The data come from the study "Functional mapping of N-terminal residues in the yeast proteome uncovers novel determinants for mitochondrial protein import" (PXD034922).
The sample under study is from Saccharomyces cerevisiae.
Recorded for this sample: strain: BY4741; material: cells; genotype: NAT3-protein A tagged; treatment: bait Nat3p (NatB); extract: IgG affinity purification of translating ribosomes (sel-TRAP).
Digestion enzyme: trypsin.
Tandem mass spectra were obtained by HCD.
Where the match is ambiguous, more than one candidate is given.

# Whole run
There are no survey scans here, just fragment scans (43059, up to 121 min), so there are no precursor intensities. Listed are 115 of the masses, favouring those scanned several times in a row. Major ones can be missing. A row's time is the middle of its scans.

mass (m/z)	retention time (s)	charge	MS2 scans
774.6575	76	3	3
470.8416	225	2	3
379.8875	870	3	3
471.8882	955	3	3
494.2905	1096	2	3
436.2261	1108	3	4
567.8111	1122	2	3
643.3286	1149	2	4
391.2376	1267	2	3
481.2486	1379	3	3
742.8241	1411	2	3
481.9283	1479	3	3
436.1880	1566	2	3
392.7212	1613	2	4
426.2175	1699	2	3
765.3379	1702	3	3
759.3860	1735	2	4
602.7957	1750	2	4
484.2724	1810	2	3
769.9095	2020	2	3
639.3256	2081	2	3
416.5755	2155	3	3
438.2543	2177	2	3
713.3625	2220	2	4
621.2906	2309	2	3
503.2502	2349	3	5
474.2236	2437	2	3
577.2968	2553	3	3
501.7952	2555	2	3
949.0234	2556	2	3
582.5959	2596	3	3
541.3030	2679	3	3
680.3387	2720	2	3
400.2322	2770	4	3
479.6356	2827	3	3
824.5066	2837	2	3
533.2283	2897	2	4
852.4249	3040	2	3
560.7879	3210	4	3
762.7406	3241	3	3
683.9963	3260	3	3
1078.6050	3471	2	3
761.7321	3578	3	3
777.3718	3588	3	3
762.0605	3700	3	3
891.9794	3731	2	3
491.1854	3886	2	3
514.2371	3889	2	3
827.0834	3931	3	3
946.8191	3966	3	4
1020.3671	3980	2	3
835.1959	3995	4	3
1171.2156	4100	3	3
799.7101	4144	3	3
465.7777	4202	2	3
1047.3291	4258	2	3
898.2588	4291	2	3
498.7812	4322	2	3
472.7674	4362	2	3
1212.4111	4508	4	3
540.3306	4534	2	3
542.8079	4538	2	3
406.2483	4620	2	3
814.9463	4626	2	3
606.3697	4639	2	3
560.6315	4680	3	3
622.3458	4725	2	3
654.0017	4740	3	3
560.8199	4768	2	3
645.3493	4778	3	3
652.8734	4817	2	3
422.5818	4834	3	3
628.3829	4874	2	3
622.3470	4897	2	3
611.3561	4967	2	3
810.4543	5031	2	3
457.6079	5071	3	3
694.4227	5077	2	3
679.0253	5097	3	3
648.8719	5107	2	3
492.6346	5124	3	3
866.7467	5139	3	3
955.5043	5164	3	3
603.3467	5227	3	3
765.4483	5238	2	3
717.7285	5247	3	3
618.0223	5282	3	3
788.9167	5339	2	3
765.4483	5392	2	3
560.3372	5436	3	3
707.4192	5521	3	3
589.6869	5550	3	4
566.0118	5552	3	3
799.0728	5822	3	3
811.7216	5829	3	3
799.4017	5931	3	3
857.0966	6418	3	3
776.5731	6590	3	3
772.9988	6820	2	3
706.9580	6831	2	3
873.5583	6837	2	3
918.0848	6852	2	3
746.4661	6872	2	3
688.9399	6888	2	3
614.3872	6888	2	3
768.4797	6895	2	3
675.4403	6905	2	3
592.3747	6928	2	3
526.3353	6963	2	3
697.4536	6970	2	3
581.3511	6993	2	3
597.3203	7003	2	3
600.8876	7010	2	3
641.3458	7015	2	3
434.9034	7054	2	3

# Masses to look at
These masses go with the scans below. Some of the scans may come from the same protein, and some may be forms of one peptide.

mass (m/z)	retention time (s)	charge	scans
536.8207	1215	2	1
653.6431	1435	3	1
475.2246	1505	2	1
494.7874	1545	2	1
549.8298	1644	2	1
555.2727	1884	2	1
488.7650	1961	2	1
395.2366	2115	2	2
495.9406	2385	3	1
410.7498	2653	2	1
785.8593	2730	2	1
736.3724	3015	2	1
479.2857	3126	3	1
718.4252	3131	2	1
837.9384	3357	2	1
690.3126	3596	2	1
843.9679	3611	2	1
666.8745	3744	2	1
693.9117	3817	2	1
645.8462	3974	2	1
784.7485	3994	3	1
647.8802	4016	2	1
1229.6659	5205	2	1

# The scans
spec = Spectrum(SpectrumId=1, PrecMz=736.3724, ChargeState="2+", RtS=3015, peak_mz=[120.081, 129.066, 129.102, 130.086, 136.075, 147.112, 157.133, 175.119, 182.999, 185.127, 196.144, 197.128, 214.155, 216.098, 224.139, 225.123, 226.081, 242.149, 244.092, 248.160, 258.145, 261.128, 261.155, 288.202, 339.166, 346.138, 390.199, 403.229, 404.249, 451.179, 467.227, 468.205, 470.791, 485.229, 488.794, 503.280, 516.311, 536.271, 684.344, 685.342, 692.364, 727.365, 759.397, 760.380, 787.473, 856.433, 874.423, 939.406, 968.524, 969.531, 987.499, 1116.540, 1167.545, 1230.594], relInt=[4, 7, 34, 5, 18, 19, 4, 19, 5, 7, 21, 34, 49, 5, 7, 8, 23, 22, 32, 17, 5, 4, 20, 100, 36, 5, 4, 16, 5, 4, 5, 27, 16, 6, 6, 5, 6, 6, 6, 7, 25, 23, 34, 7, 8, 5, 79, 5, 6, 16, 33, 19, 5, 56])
Candidate: QLNEIDNELDIR - 0.99
Peak identities: [(175.119, "y1"), (288.202, "y2"), (403.229, "y3"), (516.311, "y4"), (759.397, "y6"), (874.423, "y7"), (987.499, "y8"), (1116.540, "y9"), (1230.594, "y10"), (242.149, "b2"), (485.229, "b4"), (224.139, "b2-H2O"), (225.123, "b2-NH3"), (339.166, "b3-NH3"), (467.227, "b4-H2O"), (468.205, "b4-NH3"), (939.406, "b8-NH3"), (214.155, "a2"), (727.365, "parent-H2O(2+)"), (216.098, "int. NE-CO"), (226.081, "int. NE-H2O"), (244.092, "int. NE")]

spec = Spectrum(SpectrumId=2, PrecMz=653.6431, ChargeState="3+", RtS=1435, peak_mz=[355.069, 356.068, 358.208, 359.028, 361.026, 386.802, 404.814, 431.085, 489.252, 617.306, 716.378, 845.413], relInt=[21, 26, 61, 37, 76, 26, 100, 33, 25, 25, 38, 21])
Candidate: QKEVQDEQEEVQMPNK - 0.90
Peak identities: [(358.208, "y3"), (489.252, "y4"), (617.306, "y5"), (716.378, "y6"), (845.413, "y7")]

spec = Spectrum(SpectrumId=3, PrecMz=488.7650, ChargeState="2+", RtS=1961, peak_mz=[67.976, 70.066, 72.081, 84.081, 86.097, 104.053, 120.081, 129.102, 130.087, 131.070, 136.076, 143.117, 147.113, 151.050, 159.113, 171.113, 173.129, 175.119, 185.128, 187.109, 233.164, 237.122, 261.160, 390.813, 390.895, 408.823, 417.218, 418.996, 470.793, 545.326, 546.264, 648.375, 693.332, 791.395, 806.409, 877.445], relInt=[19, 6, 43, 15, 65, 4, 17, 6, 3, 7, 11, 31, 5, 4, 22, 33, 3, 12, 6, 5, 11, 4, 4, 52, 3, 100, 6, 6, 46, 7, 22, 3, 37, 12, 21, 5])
Candidate: VALFENQR - 0.99
Peak identities: [(175.119, "y1"), (417.218, "y3"), (546.264, "y4"), (693.332, "y5"), (806.409, "y6"), (877.445, "y7"), (171.113, "b2"), (143.117, "a2"), (185.128, "int. AL"), (233.164, "int. LF-CO"), (261.160, "int. LF"), (72.081, "immonium V"), (86.097, "immonium L/I"), (120.081, "immonium F")]

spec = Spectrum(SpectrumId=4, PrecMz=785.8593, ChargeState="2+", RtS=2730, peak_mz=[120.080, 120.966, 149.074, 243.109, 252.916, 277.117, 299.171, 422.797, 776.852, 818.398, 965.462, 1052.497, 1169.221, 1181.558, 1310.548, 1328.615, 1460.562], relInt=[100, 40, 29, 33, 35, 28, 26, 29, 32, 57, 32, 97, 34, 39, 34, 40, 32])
Candidate: QNFESFEDNTAIR - 0.90
Peak identities: [(818.398, "y7"), (965.462, "y8"), (1052.497, "y9"), (1181.558, "y10"), (1328.615, "y11"), (243.109, "b2"), (776.852, "parent-H2O(2+)"), (277.117, "int. FE"), (120.080, "immonium F")]

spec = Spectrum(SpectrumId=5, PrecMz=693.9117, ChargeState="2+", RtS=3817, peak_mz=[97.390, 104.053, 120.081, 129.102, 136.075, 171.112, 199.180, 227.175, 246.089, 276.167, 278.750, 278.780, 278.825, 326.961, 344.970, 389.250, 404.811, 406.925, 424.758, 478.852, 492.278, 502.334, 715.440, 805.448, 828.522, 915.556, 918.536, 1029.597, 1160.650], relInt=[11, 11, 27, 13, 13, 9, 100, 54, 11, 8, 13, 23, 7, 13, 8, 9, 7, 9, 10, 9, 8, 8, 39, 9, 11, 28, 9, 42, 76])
Candidate: IIMNSINVLLTR - 0.99
Peak identities: [(276.167, "y2"), (389.250, "y3"), (502.334, "y4"), (715.440, "y6"), (828.522, "y7"), (915.556, "y8"), (1029.597, "y9"), (1160.650, "y10"), (227.175, "b2"), (199.180, "a2"), (246.089, "int. MN"), (104.053, "immonium M")]

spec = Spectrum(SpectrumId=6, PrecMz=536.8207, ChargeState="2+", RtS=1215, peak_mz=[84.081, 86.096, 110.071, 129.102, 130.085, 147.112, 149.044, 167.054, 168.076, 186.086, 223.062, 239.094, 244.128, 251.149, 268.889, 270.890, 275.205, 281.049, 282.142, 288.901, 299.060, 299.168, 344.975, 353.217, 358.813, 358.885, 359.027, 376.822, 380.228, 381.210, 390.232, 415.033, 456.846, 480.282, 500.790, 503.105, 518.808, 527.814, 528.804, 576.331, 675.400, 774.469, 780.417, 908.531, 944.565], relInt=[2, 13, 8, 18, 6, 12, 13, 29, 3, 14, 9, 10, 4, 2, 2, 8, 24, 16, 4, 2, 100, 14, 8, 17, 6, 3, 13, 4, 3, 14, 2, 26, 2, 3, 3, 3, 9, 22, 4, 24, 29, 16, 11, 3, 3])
Candidate: QGLVVSVDKK - 0.99
Peak identities: [(147.112, "y1"), (275.205, "y2"), (390.232, "y3"), (576.331, "y5"), (675.400, "y6"), (774.469, "y7"), (944.565, "y9"), (186.086, "b2"), (299.168, "b3"), (129.102, "y1-H2O"), (130.085, "y1-NH3"), (168.076, "b2-H2O"), (282.142, "b3-NH3"), (380.228, "b4-H2O"), (381.210, "b4-NH3"), (480.282, "b5-NH3"), (780.417, "b8-H2O"), (527.814, "parent-H2O(2+)"), (244.128, "int. DK"), (84.081, "immonium K-NH3"), (86.096, "immonium L/I")]

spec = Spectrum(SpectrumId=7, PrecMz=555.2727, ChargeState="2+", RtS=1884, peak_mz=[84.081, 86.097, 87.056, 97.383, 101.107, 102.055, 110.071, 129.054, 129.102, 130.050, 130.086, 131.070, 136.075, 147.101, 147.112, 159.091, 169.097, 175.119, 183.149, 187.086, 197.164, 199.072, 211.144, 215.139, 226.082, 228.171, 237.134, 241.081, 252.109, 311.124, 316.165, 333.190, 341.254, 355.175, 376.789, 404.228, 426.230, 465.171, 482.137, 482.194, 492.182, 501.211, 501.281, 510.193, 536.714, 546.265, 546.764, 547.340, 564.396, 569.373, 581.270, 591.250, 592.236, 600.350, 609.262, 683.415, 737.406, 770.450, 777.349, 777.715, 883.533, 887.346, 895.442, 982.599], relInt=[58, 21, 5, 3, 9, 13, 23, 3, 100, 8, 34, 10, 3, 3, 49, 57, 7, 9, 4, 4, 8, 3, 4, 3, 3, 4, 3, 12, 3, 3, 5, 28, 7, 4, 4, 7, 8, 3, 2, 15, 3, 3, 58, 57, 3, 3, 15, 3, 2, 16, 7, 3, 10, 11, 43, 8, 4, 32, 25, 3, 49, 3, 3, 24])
Candidate: (+42.01)-SENHVPAWK - 0.99
Peak identities: [(147.112, "y1"), (333.190, "y2"), (404.228, "y3"), (501.281, "y4"), (600.350, "y5"), (737.406, "y6"), (426.230, "y7(2+)"), (130.050, "b1"), (510.193, "b4"), (609.262, "b5"), (777.349, "b7"), (129.102, "y1-H2O"), (130.086, "y1-NH3"), (316.165, "y2-NH3"), (241.081, "b2-H2O"), (492.182, "b4-H2O"), (591.250, "b5-H2O"), (592.236, "b5-NH3"), (102.055, "a1"), (581.270, "a5"), (546.265, "parent-H2O(2+)"), (169.097, "int. PA"), (237.134, "int. HV"), (252.109, "int. NH"), (355.175, "int. PAW"), (84.081, "immonium K-NH3"), (87.056, "immonium N"), (101.107, "immonium K"), (110.071, "immonium H"), (159.091, "immonium W")]

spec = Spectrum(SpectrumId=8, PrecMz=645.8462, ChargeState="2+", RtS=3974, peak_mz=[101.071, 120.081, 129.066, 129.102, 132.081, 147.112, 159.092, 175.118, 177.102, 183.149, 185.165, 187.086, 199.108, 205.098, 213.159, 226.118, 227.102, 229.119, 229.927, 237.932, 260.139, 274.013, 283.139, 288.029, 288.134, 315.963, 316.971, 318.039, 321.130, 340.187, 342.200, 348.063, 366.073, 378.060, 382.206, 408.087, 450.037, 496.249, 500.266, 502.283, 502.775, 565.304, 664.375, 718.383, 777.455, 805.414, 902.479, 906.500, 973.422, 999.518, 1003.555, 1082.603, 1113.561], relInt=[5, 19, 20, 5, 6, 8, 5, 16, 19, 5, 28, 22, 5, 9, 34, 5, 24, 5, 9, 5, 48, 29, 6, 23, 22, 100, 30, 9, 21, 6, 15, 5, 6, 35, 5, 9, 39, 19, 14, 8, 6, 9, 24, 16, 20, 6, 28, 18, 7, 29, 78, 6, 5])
Candidate: TWPEIVNYLR - 0.99
Peak identities: [(175.118, "y1"), (565.304, "y4"), (664.375, "y5"), (777.455, "y6"), (906.500, "y7"), (1003.555, "y8"), (502.283, "y8(2+)"), (288.134, "b2"), (260.139, "a2"), (340.187, "int. PEI"), (342.200, "int. EIV"), (159.092, "immonium W")]

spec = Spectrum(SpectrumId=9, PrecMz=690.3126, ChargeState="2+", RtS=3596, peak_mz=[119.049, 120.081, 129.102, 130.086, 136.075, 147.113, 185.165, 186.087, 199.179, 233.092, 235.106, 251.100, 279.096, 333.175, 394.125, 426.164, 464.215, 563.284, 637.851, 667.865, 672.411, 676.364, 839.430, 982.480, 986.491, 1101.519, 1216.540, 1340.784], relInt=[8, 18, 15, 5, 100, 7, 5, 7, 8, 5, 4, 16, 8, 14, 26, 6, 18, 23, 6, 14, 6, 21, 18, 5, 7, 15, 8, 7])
Candidate: YDDFYIVMGEK - 0.99
Peak identities: [(147.113, "y1"), (333.175, "y3"), (464.215, "y4"), (563.284, "y5"), (676.364, "y6"), (839.430, "y7"), (986.491, "y8"), (1101.519, "y9"), (1216.540, "y10"), (279.096, "b2"), (394.125, "b3"), (129.102, "y1-H2O"), (130.086, "y1-NH3"), (251.100, "a2"), (426.164, "int. DFY"), (120.081, "immonium F"), (136.075, "immonium Y")]

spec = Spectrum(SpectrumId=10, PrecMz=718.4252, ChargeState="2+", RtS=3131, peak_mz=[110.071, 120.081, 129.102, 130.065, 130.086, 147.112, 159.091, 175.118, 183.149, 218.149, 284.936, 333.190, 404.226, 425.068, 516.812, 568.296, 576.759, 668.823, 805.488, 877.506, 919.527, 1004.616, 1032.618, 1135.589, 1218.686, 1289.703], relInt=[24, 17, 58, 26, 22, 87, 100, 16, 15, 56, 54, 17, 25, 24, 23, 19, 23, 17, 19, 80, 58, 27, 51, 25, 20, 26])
Candidate: RPVPLEINIWAK - 0.90
Peak identities: [(147.112, "y1"), (218.149, "y2"), (404.226, "y3"), (805.488, "b7"), (919.527, "b8"), (1032.618, "b9"), (516.812, "b9(2+)"), (1218.686, "b10"), (129.102, "y1-H2O"), (130.086, "y1-NH3"), (1004.616, "a9"), (159.091, "immonium W")]

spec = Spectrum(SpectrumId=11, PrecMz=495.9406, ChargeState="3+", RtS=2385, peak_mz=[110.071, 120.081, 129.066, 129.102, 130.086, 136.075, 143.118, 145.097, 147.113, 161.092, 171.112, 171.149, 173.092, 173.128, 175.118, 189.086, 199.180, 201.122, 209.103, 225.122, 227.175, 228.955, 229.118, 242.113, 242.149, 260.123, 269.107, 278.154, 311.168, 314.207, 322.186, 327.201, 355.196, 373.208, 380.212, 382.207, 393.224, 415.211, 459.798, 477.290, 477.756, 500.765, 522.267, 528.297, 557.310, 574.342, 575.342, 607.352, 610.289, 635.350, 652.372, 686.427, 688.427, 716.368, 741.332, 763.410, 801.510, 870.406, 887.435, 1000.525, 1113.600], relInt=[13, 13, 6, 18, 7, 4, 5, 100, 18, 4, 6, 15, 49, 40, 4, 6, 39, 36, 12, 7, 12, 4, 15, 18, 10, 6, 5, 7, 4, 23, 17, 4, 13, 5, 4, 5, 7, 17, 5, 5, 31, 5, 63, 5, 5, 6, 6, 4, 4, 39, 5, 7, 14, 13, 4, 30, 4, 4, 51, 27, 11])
Candidate: TASIIIGNSTLHMK - 0.99
Peak identities: [(147.113, "y1"), (278.154, "y2"), (415.211, "y3"), (528.297, "y4"), (716.368, "y6"), (887.435, "y8"), (1000.525, "y9"), (500.765, "y9(2+)"), (1113.600, "y10"), (557.310, "y10(2+)"), (173.092, "b2"), (260.123, "b3"), (373.208, "b4"), (129.102, "y1-H2O"), (130.086, "y1-NH3"), (870.406, "y8-NH3"), (242.113, "b3-H2O"), (355.196, "b4-H2O"), (145.097, "a2"), (143.118, "int. IG-CO"), (161.092, "int. ST-CO"), (171.112, "int. IG"), (173.128, "int. SI-CO"), (189.086, "int. ST"), (199.180, "int. II-CO"), (201.122, "int. SI"), (227.175, "int. II"), (269.107, "int. HM"), (314.207, "int. SII"), (110.071, "immonium H")]

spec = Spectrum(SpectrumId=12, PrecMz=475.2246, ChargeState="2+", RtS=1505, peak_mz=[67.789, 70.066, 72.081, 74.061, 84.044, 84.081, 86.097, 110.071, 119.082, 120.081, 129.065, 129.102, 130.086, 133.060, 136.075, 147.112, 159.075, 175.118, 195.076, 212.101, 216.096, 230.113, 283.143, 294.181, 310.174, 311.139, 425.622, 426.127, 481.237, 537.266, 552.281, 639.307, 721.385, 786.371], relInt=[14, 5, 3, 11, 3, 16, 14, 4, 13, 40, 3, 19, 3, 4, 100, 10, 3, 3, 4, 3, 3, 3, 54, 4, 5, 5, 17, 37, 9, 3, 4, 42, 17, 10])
Candidate: YFSAGNYK - 0.99
Peak identities: [(147.112, "y1"), (310.174, "y2"), (481.237, "y4"), (552.281, "y5"), (639.307, "y6"), (786.371, "y7"), (311.139, "b2"), (129.102, "y1-H2O"), (130.086, "y1-NH3"), (283.143, "a2"), (129.065, "int. AG"), (159.075, "int. SA"), (216.096, "int. SAG"), (84.081, "immonium K-NH3"), (120.081, "immonium F"), (136.075, "immonium Y")]

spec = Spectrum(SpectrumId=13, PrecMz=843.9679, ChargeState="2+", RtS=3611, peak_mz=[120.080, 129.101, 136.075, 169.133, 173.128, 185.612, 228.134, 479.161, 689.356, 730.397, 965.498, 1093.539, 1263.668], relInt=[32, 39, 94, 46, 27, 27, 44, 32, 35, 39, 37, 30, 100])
Candidate: INPVGIQYLGESLQR - 0.90
Peak identities: [(689.356, "y6"), (965.498, "y8"), (1263.668, "y11"), (730.397, "y13(2+)"), (228.134, "b2"), (136.075, "immonium Y")]

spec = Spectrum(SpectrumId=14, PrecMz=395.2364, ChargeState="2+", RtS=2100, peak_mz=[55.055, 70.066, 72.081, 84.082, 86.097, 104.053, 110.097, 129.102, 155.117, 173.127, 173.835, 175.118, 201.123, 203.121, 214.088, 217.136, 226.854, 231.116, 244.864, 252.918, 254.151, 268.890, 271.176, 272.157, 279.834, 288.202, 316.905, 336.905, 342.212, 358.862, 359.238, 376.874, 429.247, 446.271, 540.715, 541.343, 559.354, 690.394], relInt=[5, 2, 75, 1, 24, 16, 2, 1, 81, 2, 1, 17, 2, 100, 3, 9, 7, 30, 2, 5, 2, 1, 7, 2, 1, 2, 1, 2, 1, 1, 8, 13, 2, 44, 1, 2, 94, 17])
Candidate: VMVTLAR - 0.80 or VMVTALR - 0.05
These differ by one swap of neighbours.
Peak identities (top candidate): [(175.118, "y1"), (359.238, "y3"), (559.354, "y5"), (690.394, "y6"), (231.116, "b2"), (342.212, "y3-NH3"), (541.343, "y5-H2O"), (271.176, "y5-H2O(2+)"), (203.121, "a2"), (173.127, "int. VT-CO"), (201.123, "int. VT"), (72.081, "immonium V"), (86.097, "immonium L/I"), (104.053, "immonium M")]

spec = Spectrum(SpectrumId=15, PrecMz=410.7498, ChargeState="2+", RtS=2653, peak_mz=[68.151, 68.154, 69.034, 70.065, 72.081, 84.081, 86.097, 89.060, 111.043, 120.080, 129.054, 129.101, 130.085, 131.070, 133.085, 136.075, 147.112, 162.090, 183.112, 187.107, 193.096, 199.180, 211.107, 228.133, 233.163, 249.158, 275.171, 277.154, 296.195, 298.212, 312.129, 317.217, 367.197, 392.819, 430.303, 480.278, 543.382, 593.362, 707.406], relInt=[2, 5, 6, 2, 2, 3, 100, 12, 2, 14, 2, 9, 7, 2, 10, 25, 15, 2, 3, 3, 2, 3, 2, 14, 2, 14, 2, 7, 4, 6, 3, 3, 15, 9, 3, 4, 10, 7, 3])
Candidate: LNLLGYK - 0.98
Peak identities: [(147.112, "y1"), (367.197, "y3"), (480.278, "y4"), (593.362, "y5"), (707.406, "y6"), (228.133, "b2"), (129.101, "y1-H2O"), (130.085, "y1-NH3"), (211.107, "b2-NH3"), (84.081, "immonium K-NH3"), (86.097, "immonium L/I"), (136.075, "immonium Y")]

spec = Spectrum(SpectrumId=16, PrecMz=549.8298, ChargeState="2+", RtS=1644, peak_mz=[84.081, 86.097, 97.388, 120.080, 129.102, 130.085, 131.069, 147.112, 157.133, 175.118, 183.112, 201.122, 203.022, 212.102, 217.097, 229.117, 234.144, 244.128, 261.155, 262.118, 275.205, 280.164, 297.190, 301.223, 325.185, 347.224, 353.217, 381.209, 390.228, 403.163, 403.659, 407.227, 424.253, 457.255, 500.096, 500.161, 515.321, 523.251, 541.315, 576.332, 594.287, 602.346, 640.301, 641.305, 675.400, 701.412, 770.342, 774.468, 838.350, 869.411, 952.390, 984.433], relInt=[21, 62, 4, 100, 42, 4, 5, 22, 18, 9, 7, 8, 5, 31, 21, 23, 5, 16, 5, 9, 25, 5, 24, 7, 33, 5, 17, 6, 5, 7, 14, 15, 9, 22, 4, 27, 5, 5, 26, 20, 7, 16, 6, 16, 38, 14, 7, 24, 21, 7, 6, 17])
Relative to scan 6, the neutral mass is about 26.02 Da heavier. The peaks in common include scan 6's y1, y2, y3, y5, y6 and y7. Moved by the same mass: scan 6's b2 to 212.102, b3 to 325.185.
Candidate: (+26.02)-QGLVVSVDKK - 0.85
Peak identities: [(147.112, "y1"), (275.205, "y2"), (390.228, "y3"), (576.332, "y5"), (675.400, "y6"), (774.468, "y7"), (212.102, "b2"), (325.185, "b3"), (424.253, "b4"), (129.102, "y1-H2O"), (130.085, "y1-NH3"), (407.227, "b4-NH3"), (297.190, "a3"), (541.315, "parent-NH3(2+)"), (84.081, "immonium K-NH3"), (86.097, "immonium L/I")]

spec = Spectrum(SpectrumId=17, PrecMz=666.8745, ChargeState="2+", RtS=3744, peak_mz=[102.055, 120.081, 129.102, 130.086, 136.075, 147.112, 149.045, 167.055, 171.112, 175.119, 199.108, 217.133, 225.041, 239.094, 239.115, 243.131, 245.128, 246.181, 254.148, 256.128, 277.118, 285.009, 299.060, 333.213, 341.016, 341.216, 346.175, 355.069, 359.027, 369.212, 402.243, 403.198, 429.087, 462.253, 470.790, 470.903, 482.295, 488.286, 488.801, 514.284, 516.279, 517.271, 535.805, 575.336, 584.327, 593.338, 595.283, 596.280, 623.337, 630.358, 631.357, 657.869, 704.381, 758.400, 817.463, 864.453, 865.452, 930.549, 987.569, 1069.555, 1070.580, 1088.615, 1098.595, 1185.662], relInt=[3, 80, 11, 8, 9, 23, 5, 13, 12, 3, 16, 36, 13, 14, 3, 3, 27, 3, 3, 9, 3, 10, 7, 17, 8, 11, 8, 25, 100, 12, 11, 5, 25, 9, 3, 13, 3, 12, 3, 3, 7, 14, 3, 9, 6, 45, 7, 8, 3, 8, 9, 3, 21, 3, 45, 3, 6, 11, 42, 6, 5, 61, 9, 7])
Candidate: FPTGILELESVK - 0.99
Peak identities: [(147.112, "y1"), (246.181, "y2"), (333.213, "y3"), (462.253, "y4"), (575.336, "y5"), (704.381, "y6"), (817.463, "y7"), (930.549, "y8"), (987.569, "y9"), (1088.615, "y10"), (1185.662, "y11"), (593.338, "y11(2+)"), (245.128, "b2"), (346.175, "b3"), (403.198, "b4"), (516.279, "b5"), (758.400, "b7"), (129.102, "y1-H2O"), (130.086, "y1-NH3"), (535.805, "y10-H2O(2+)"), (584.327, "y11-H2O(2+)"), (1069.555, "b10-H2O"), (217.133, "a2"), (488.286, "a5"), (657.869, "parent-H2O(2+)"), (171.112, "int. GI"), (199.108, "int. PT"), (243.131, "int. LE"), (256.128, "int. PTG"), (369.212, "int. PTGI"), (482.295, "int. PTGIL"), (102.055, "immonium E"), (120.081, "immonium F")]

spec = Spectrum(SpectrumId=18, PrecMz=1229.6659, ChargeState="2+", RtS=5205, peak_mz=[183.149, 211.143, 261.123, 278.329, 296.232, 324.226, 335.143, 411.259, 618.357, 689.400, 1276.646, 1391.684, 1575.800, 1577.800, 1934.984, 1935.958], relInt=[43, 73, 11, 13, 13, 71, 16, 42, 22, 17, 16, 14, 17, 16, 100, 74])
Candidate: SIPIIPYVLADANSSIDAPFNIK - 0.90
Peak identities: [(618.357, "y5"), (689.400, "y6"), (1276.646, "y12"), (1391.684, "y13"), (1575.800, "y15"), (1934.984, "y18"), (411.259, "b4"), (183.149, "int. IP-CO"), (211.143, "int. IP"), (261.123, "int. PY"), (324.226, "int. IPI")]

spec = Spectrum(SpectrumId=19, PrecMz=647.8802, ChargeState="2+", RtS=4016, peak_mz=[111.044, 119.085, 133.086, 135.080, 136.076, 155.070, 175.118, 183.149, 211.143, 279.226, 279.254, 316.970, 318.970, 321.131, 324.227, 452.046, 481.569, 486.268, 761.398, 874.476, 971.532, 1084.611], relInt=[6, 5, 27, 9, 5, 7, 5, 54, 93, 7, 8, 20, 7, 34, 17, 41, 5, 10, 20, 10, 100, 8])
Candidate: LPLPLIVEMNR - 0.99
Peak identities: [(175.118, "y1"), (761.398, "y6"), (874.476, "y7"), (971.532, "y8"), (486.268, "y8(2+)"), (1084.611, "y9"), (211.143, "b2"), (324.227, "b3"), (183.149, "a2")]

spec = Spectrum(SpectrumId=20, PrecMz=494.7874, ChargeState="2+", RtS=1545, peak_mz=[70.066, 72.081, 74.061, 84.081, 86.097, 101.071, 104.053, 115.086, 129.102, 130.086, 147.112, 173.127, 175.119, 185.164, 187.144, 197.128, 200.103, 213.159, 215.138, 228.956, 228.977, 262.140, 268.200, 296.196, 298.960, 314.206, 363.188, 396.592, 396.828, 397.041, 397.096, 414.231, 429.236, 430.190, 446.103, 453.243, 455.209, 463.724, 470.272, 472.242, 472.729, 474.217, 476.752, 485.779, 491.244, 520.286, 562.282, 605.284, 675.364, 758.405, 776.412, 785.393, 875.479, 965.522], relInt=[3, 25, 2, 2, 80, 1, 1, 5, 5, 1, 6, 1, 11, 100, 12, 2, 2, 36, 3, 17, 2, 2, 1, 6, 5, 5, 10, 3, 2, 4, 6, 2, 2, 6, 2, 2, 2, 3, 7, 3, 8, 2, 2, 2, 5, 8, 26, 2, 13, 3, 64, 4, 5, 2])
Candidate: LVTLAQTDK - 0.99
Peak identities: [(147.112, "y1"), (262.140, "y2"), (363.188, "y3"), (491.244, "y4"), (562.282, "y5"), (675.364, "y6"), (776.412, "y7"), (875.479, "y8"), (213.159, "b2"), (314.206, "b3"), (129.102, "y1-H2O"), (130.086, "y1-NH3"), (474.217, "y4-NH3"), (758.405, "y7-H2O"), (429.236, "y8-H2O(2+)"), (296.196, "b3-H2O"), (185.164, "a2"), (485.779, "parent-H2O(2+)"), (187.144, "int. TL-CO"), (197.128, "int. TL-H2O"), (200.103, "int. AQ"), (215.138, "int. TL"), (414.231, "int. TLAQ"), (72.081, "immonium V"), (74.061, "immonium T"), (84.081, "immonium K-NH3"), (86.097, "immonium L/I"), (101.071, "immonium Q")]

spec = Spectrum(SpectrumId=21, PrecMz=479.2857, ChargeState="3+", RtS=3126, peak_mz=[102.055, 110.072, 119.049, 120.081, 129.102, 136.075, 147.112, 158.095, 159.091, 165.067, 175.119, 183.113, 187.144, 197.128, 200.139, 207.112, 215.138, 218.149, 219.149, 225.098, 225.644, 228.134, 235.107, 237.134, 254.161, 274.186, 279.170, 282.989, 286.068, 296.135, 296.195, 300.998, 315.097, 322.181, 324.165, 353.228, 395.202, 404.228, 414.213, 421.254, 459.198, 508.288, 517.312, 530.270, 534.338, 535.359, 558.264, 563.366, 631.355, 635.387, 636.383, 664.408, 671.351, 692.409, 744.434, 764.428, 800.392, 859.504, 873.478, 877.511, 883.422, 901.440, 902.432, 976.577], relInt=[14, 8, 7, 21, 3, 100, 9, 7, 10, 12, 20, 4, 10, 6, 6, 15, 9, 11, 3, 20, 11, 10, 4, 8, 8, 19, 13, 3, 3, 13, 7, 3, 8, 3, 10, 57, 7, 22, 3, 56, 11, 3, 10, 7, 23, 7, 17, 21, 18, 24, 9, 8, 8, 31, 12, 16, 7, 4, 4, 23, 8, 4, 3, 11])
Same neutral mass as scan 10, in a different charge state and at about the same time. Shared peaks include scan 10's y1, y2 and y3.
Candidate: RPVPLEINIWAK - 0.99
Peak identities: [(147.112, "y1"), (218.149, "y2"), (404.228, "y3"), (517.312, "y4"), (631.355, "y5"), (744.434, "y6"), (873.478, "y7"), (254.161, "b2"), (353.228, "b3"), (225.644, "b4(2+)"), (563.366, "b5"), (692.409, "b6"), (129.102, "y1-H2O"), (200.139, "y2-H2O"), (237.134, "b2-NH3"), (664.408, "a6"), (414.213, "int. NIW"), (102.055, "immonium E"), (159.091, "immonium W")]
Apparently also in the isolation window: YASHVLETLFVR, 3+, precursor 478.93. Ions: y1 175.119, b2 235.107, y2 274.186, y3 421.254, b4 459.198, y4 534.338, b5 558.264, y5 635.387, b6 671.351, y6 764.428, b7 800.392, y7 877.511, b8 901.440, y8 976.577

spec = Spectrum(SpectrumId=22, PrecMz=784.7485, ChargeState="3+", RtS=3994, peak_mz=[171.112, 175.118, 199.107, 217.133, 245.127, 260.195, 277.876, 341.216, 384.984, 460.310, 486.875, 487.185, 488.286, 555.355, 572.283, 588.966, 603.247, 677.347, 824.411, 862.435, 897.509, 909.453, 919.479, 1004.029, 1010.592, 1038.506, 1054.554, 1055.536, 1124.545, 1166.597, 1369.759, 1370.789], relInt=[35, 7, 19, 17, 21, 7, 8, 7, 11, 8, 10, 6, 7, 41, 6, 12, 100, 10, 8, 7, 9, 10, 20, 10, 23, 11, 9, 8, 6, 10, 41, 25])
Candidate: FPTGILELESVKENYGDSLIK - 0.90
Peak identities: [(260.195, "y2"), (460.310, "y4"), (909.453, "y8"), (1038.506, "y9"), (1166.597, "y10"), (862.435, "y15(2+)"), (1004.029, "y18(2+)"), (1054.554, "y19(2+)"), (245.127, "b2"), (217.133, "a2")]

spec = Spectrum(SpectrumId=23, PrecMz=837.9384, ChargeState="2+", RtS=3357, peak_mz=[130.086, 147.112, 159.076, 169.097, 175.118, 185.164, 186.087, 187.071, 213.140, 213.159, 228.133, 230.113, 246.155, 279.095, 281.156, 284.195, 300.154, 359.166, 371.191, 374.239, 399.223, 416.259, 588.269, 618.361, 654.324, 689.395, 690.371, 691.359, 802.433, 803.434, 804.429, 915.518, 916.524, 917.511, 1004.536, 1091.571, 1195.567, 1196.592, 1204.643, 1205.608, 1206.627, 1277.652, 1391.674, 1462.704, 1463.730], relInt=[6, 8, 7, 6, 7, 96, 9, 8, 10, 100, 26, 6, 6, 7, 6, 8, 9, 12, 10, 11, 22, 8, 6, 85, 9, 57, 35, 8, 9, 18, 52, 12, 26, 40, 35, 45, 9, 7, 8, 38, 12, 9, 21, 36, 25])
Relative to scan 18, the neutral mass is about 783.45 Da lighter. Recurring here: scan 18's y5, y6 and y13.
Candidate: VLADANSSIDAPFNIK - 0.99
Peak identities: [(147.112, "y1"), (374.239, "y3"), (618.361, "y5"), (689.395, "y6"), (804.429, "y7"), (917.511, "y8"), (1004.536, "y9"), (1091.571, "y10"), (1205.608, "y11"), (1391.674, "y13"), (1462.704, "y14"), (213.159, "b2"), (284.195, "b3"), (399.223, "b4"), (130.086, "y1-NH3"), (185.164, "a2"), (159.076, "int. AD-CO"), (169.097, "int. AP"), (186.087, "int. AN"), (187.071, "int. AD"), (228.133, "int. NI"), (300.154, "int. LAD"), (371.191, "int. LADA")]

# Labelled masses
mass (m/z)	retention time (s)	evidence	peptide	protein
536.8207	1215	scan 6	QGLVVSVDKK	MBF1
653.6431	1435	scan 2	QKEVQDEQEEVQMPNK	YCR016W
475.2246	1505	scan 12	YFSAGNYK	KTR3
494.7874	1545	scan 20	LVTLAQTDK	MRT4
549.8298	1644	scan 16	(+26.02)-QGLVVSVDKK	MBF1
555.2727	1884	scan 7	(+42.01)-SENHVPAWK	YCR016W
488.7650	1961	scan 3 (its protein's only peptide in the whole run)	VALFENQR	PEX31 (rests on one peptide)
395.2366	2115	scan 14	VMVTLAR (uncertain)	KTR3, if the peptide is right
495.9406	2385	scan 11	TASIIIGNSTLHMK	SKI2
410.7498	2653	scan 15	LNLLGYK	NSE1
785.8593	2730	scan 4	QNFESFEDNTAIR	NSE1
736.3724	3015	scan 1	QLNEIDNELDIR	SKI2
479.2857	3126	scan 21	RPVPLEINIWAK	SKI2
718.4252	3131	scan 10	RPVPLEINIWAK	SKI2
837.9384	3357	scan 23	VLADANSSIDAPFNIK	NMA1
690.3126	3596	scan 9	YDDFYIVMGEK	CDC31
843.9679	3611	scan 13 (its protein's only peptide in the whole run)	INPVGIQYLGESLQR	MIP1 (rests on one peptide)
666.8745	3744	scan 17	FPTGILELESVK	YCR016W
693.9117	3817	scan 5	IIMNSINVLLTR	YPL245W
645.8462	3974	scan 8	TWPEIVNYLR	SKI2
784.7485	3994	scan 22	FPTGILELESVKENYGDSLIK	YCR016W
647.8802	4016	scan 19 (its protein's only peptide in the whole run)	LPLPLIVEMNR	SCT1 (rests on one peptide)
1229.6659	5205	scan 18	SIPIIPYVLADANSSIDAPFNIK	NMA1

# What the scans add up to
- Scans 1, 8, 10, 11 and 21: 4 peptides of Antiviral helicase SKI2 (SKI2, P35207). These scans cover residues 225-236, 504-515, 613-622 and 1254-1267 of its 1287 residues.
- Scans 2, 7, 17 and 22: 4 peptides of Uncharacterized protein YCR016W (YCR016W, P25617). These scans cover residues 2-10, 116-136 and 245-260 of its 290 residues.
- Scans 4 and 15: 2 peptides of Non-structural maintenance of chromosomes element 1 (NSE1, Q07913). These scans cover residues 75-81 and 100-112 of its 336 residues.
- Scans 18 and 23: 2 peptides of Nicotinamide/nicotinic acid mononucleotide adenylyltransferase 1 (NMA1, Q06178). These scans cover residues 31-53 of its 401 residues.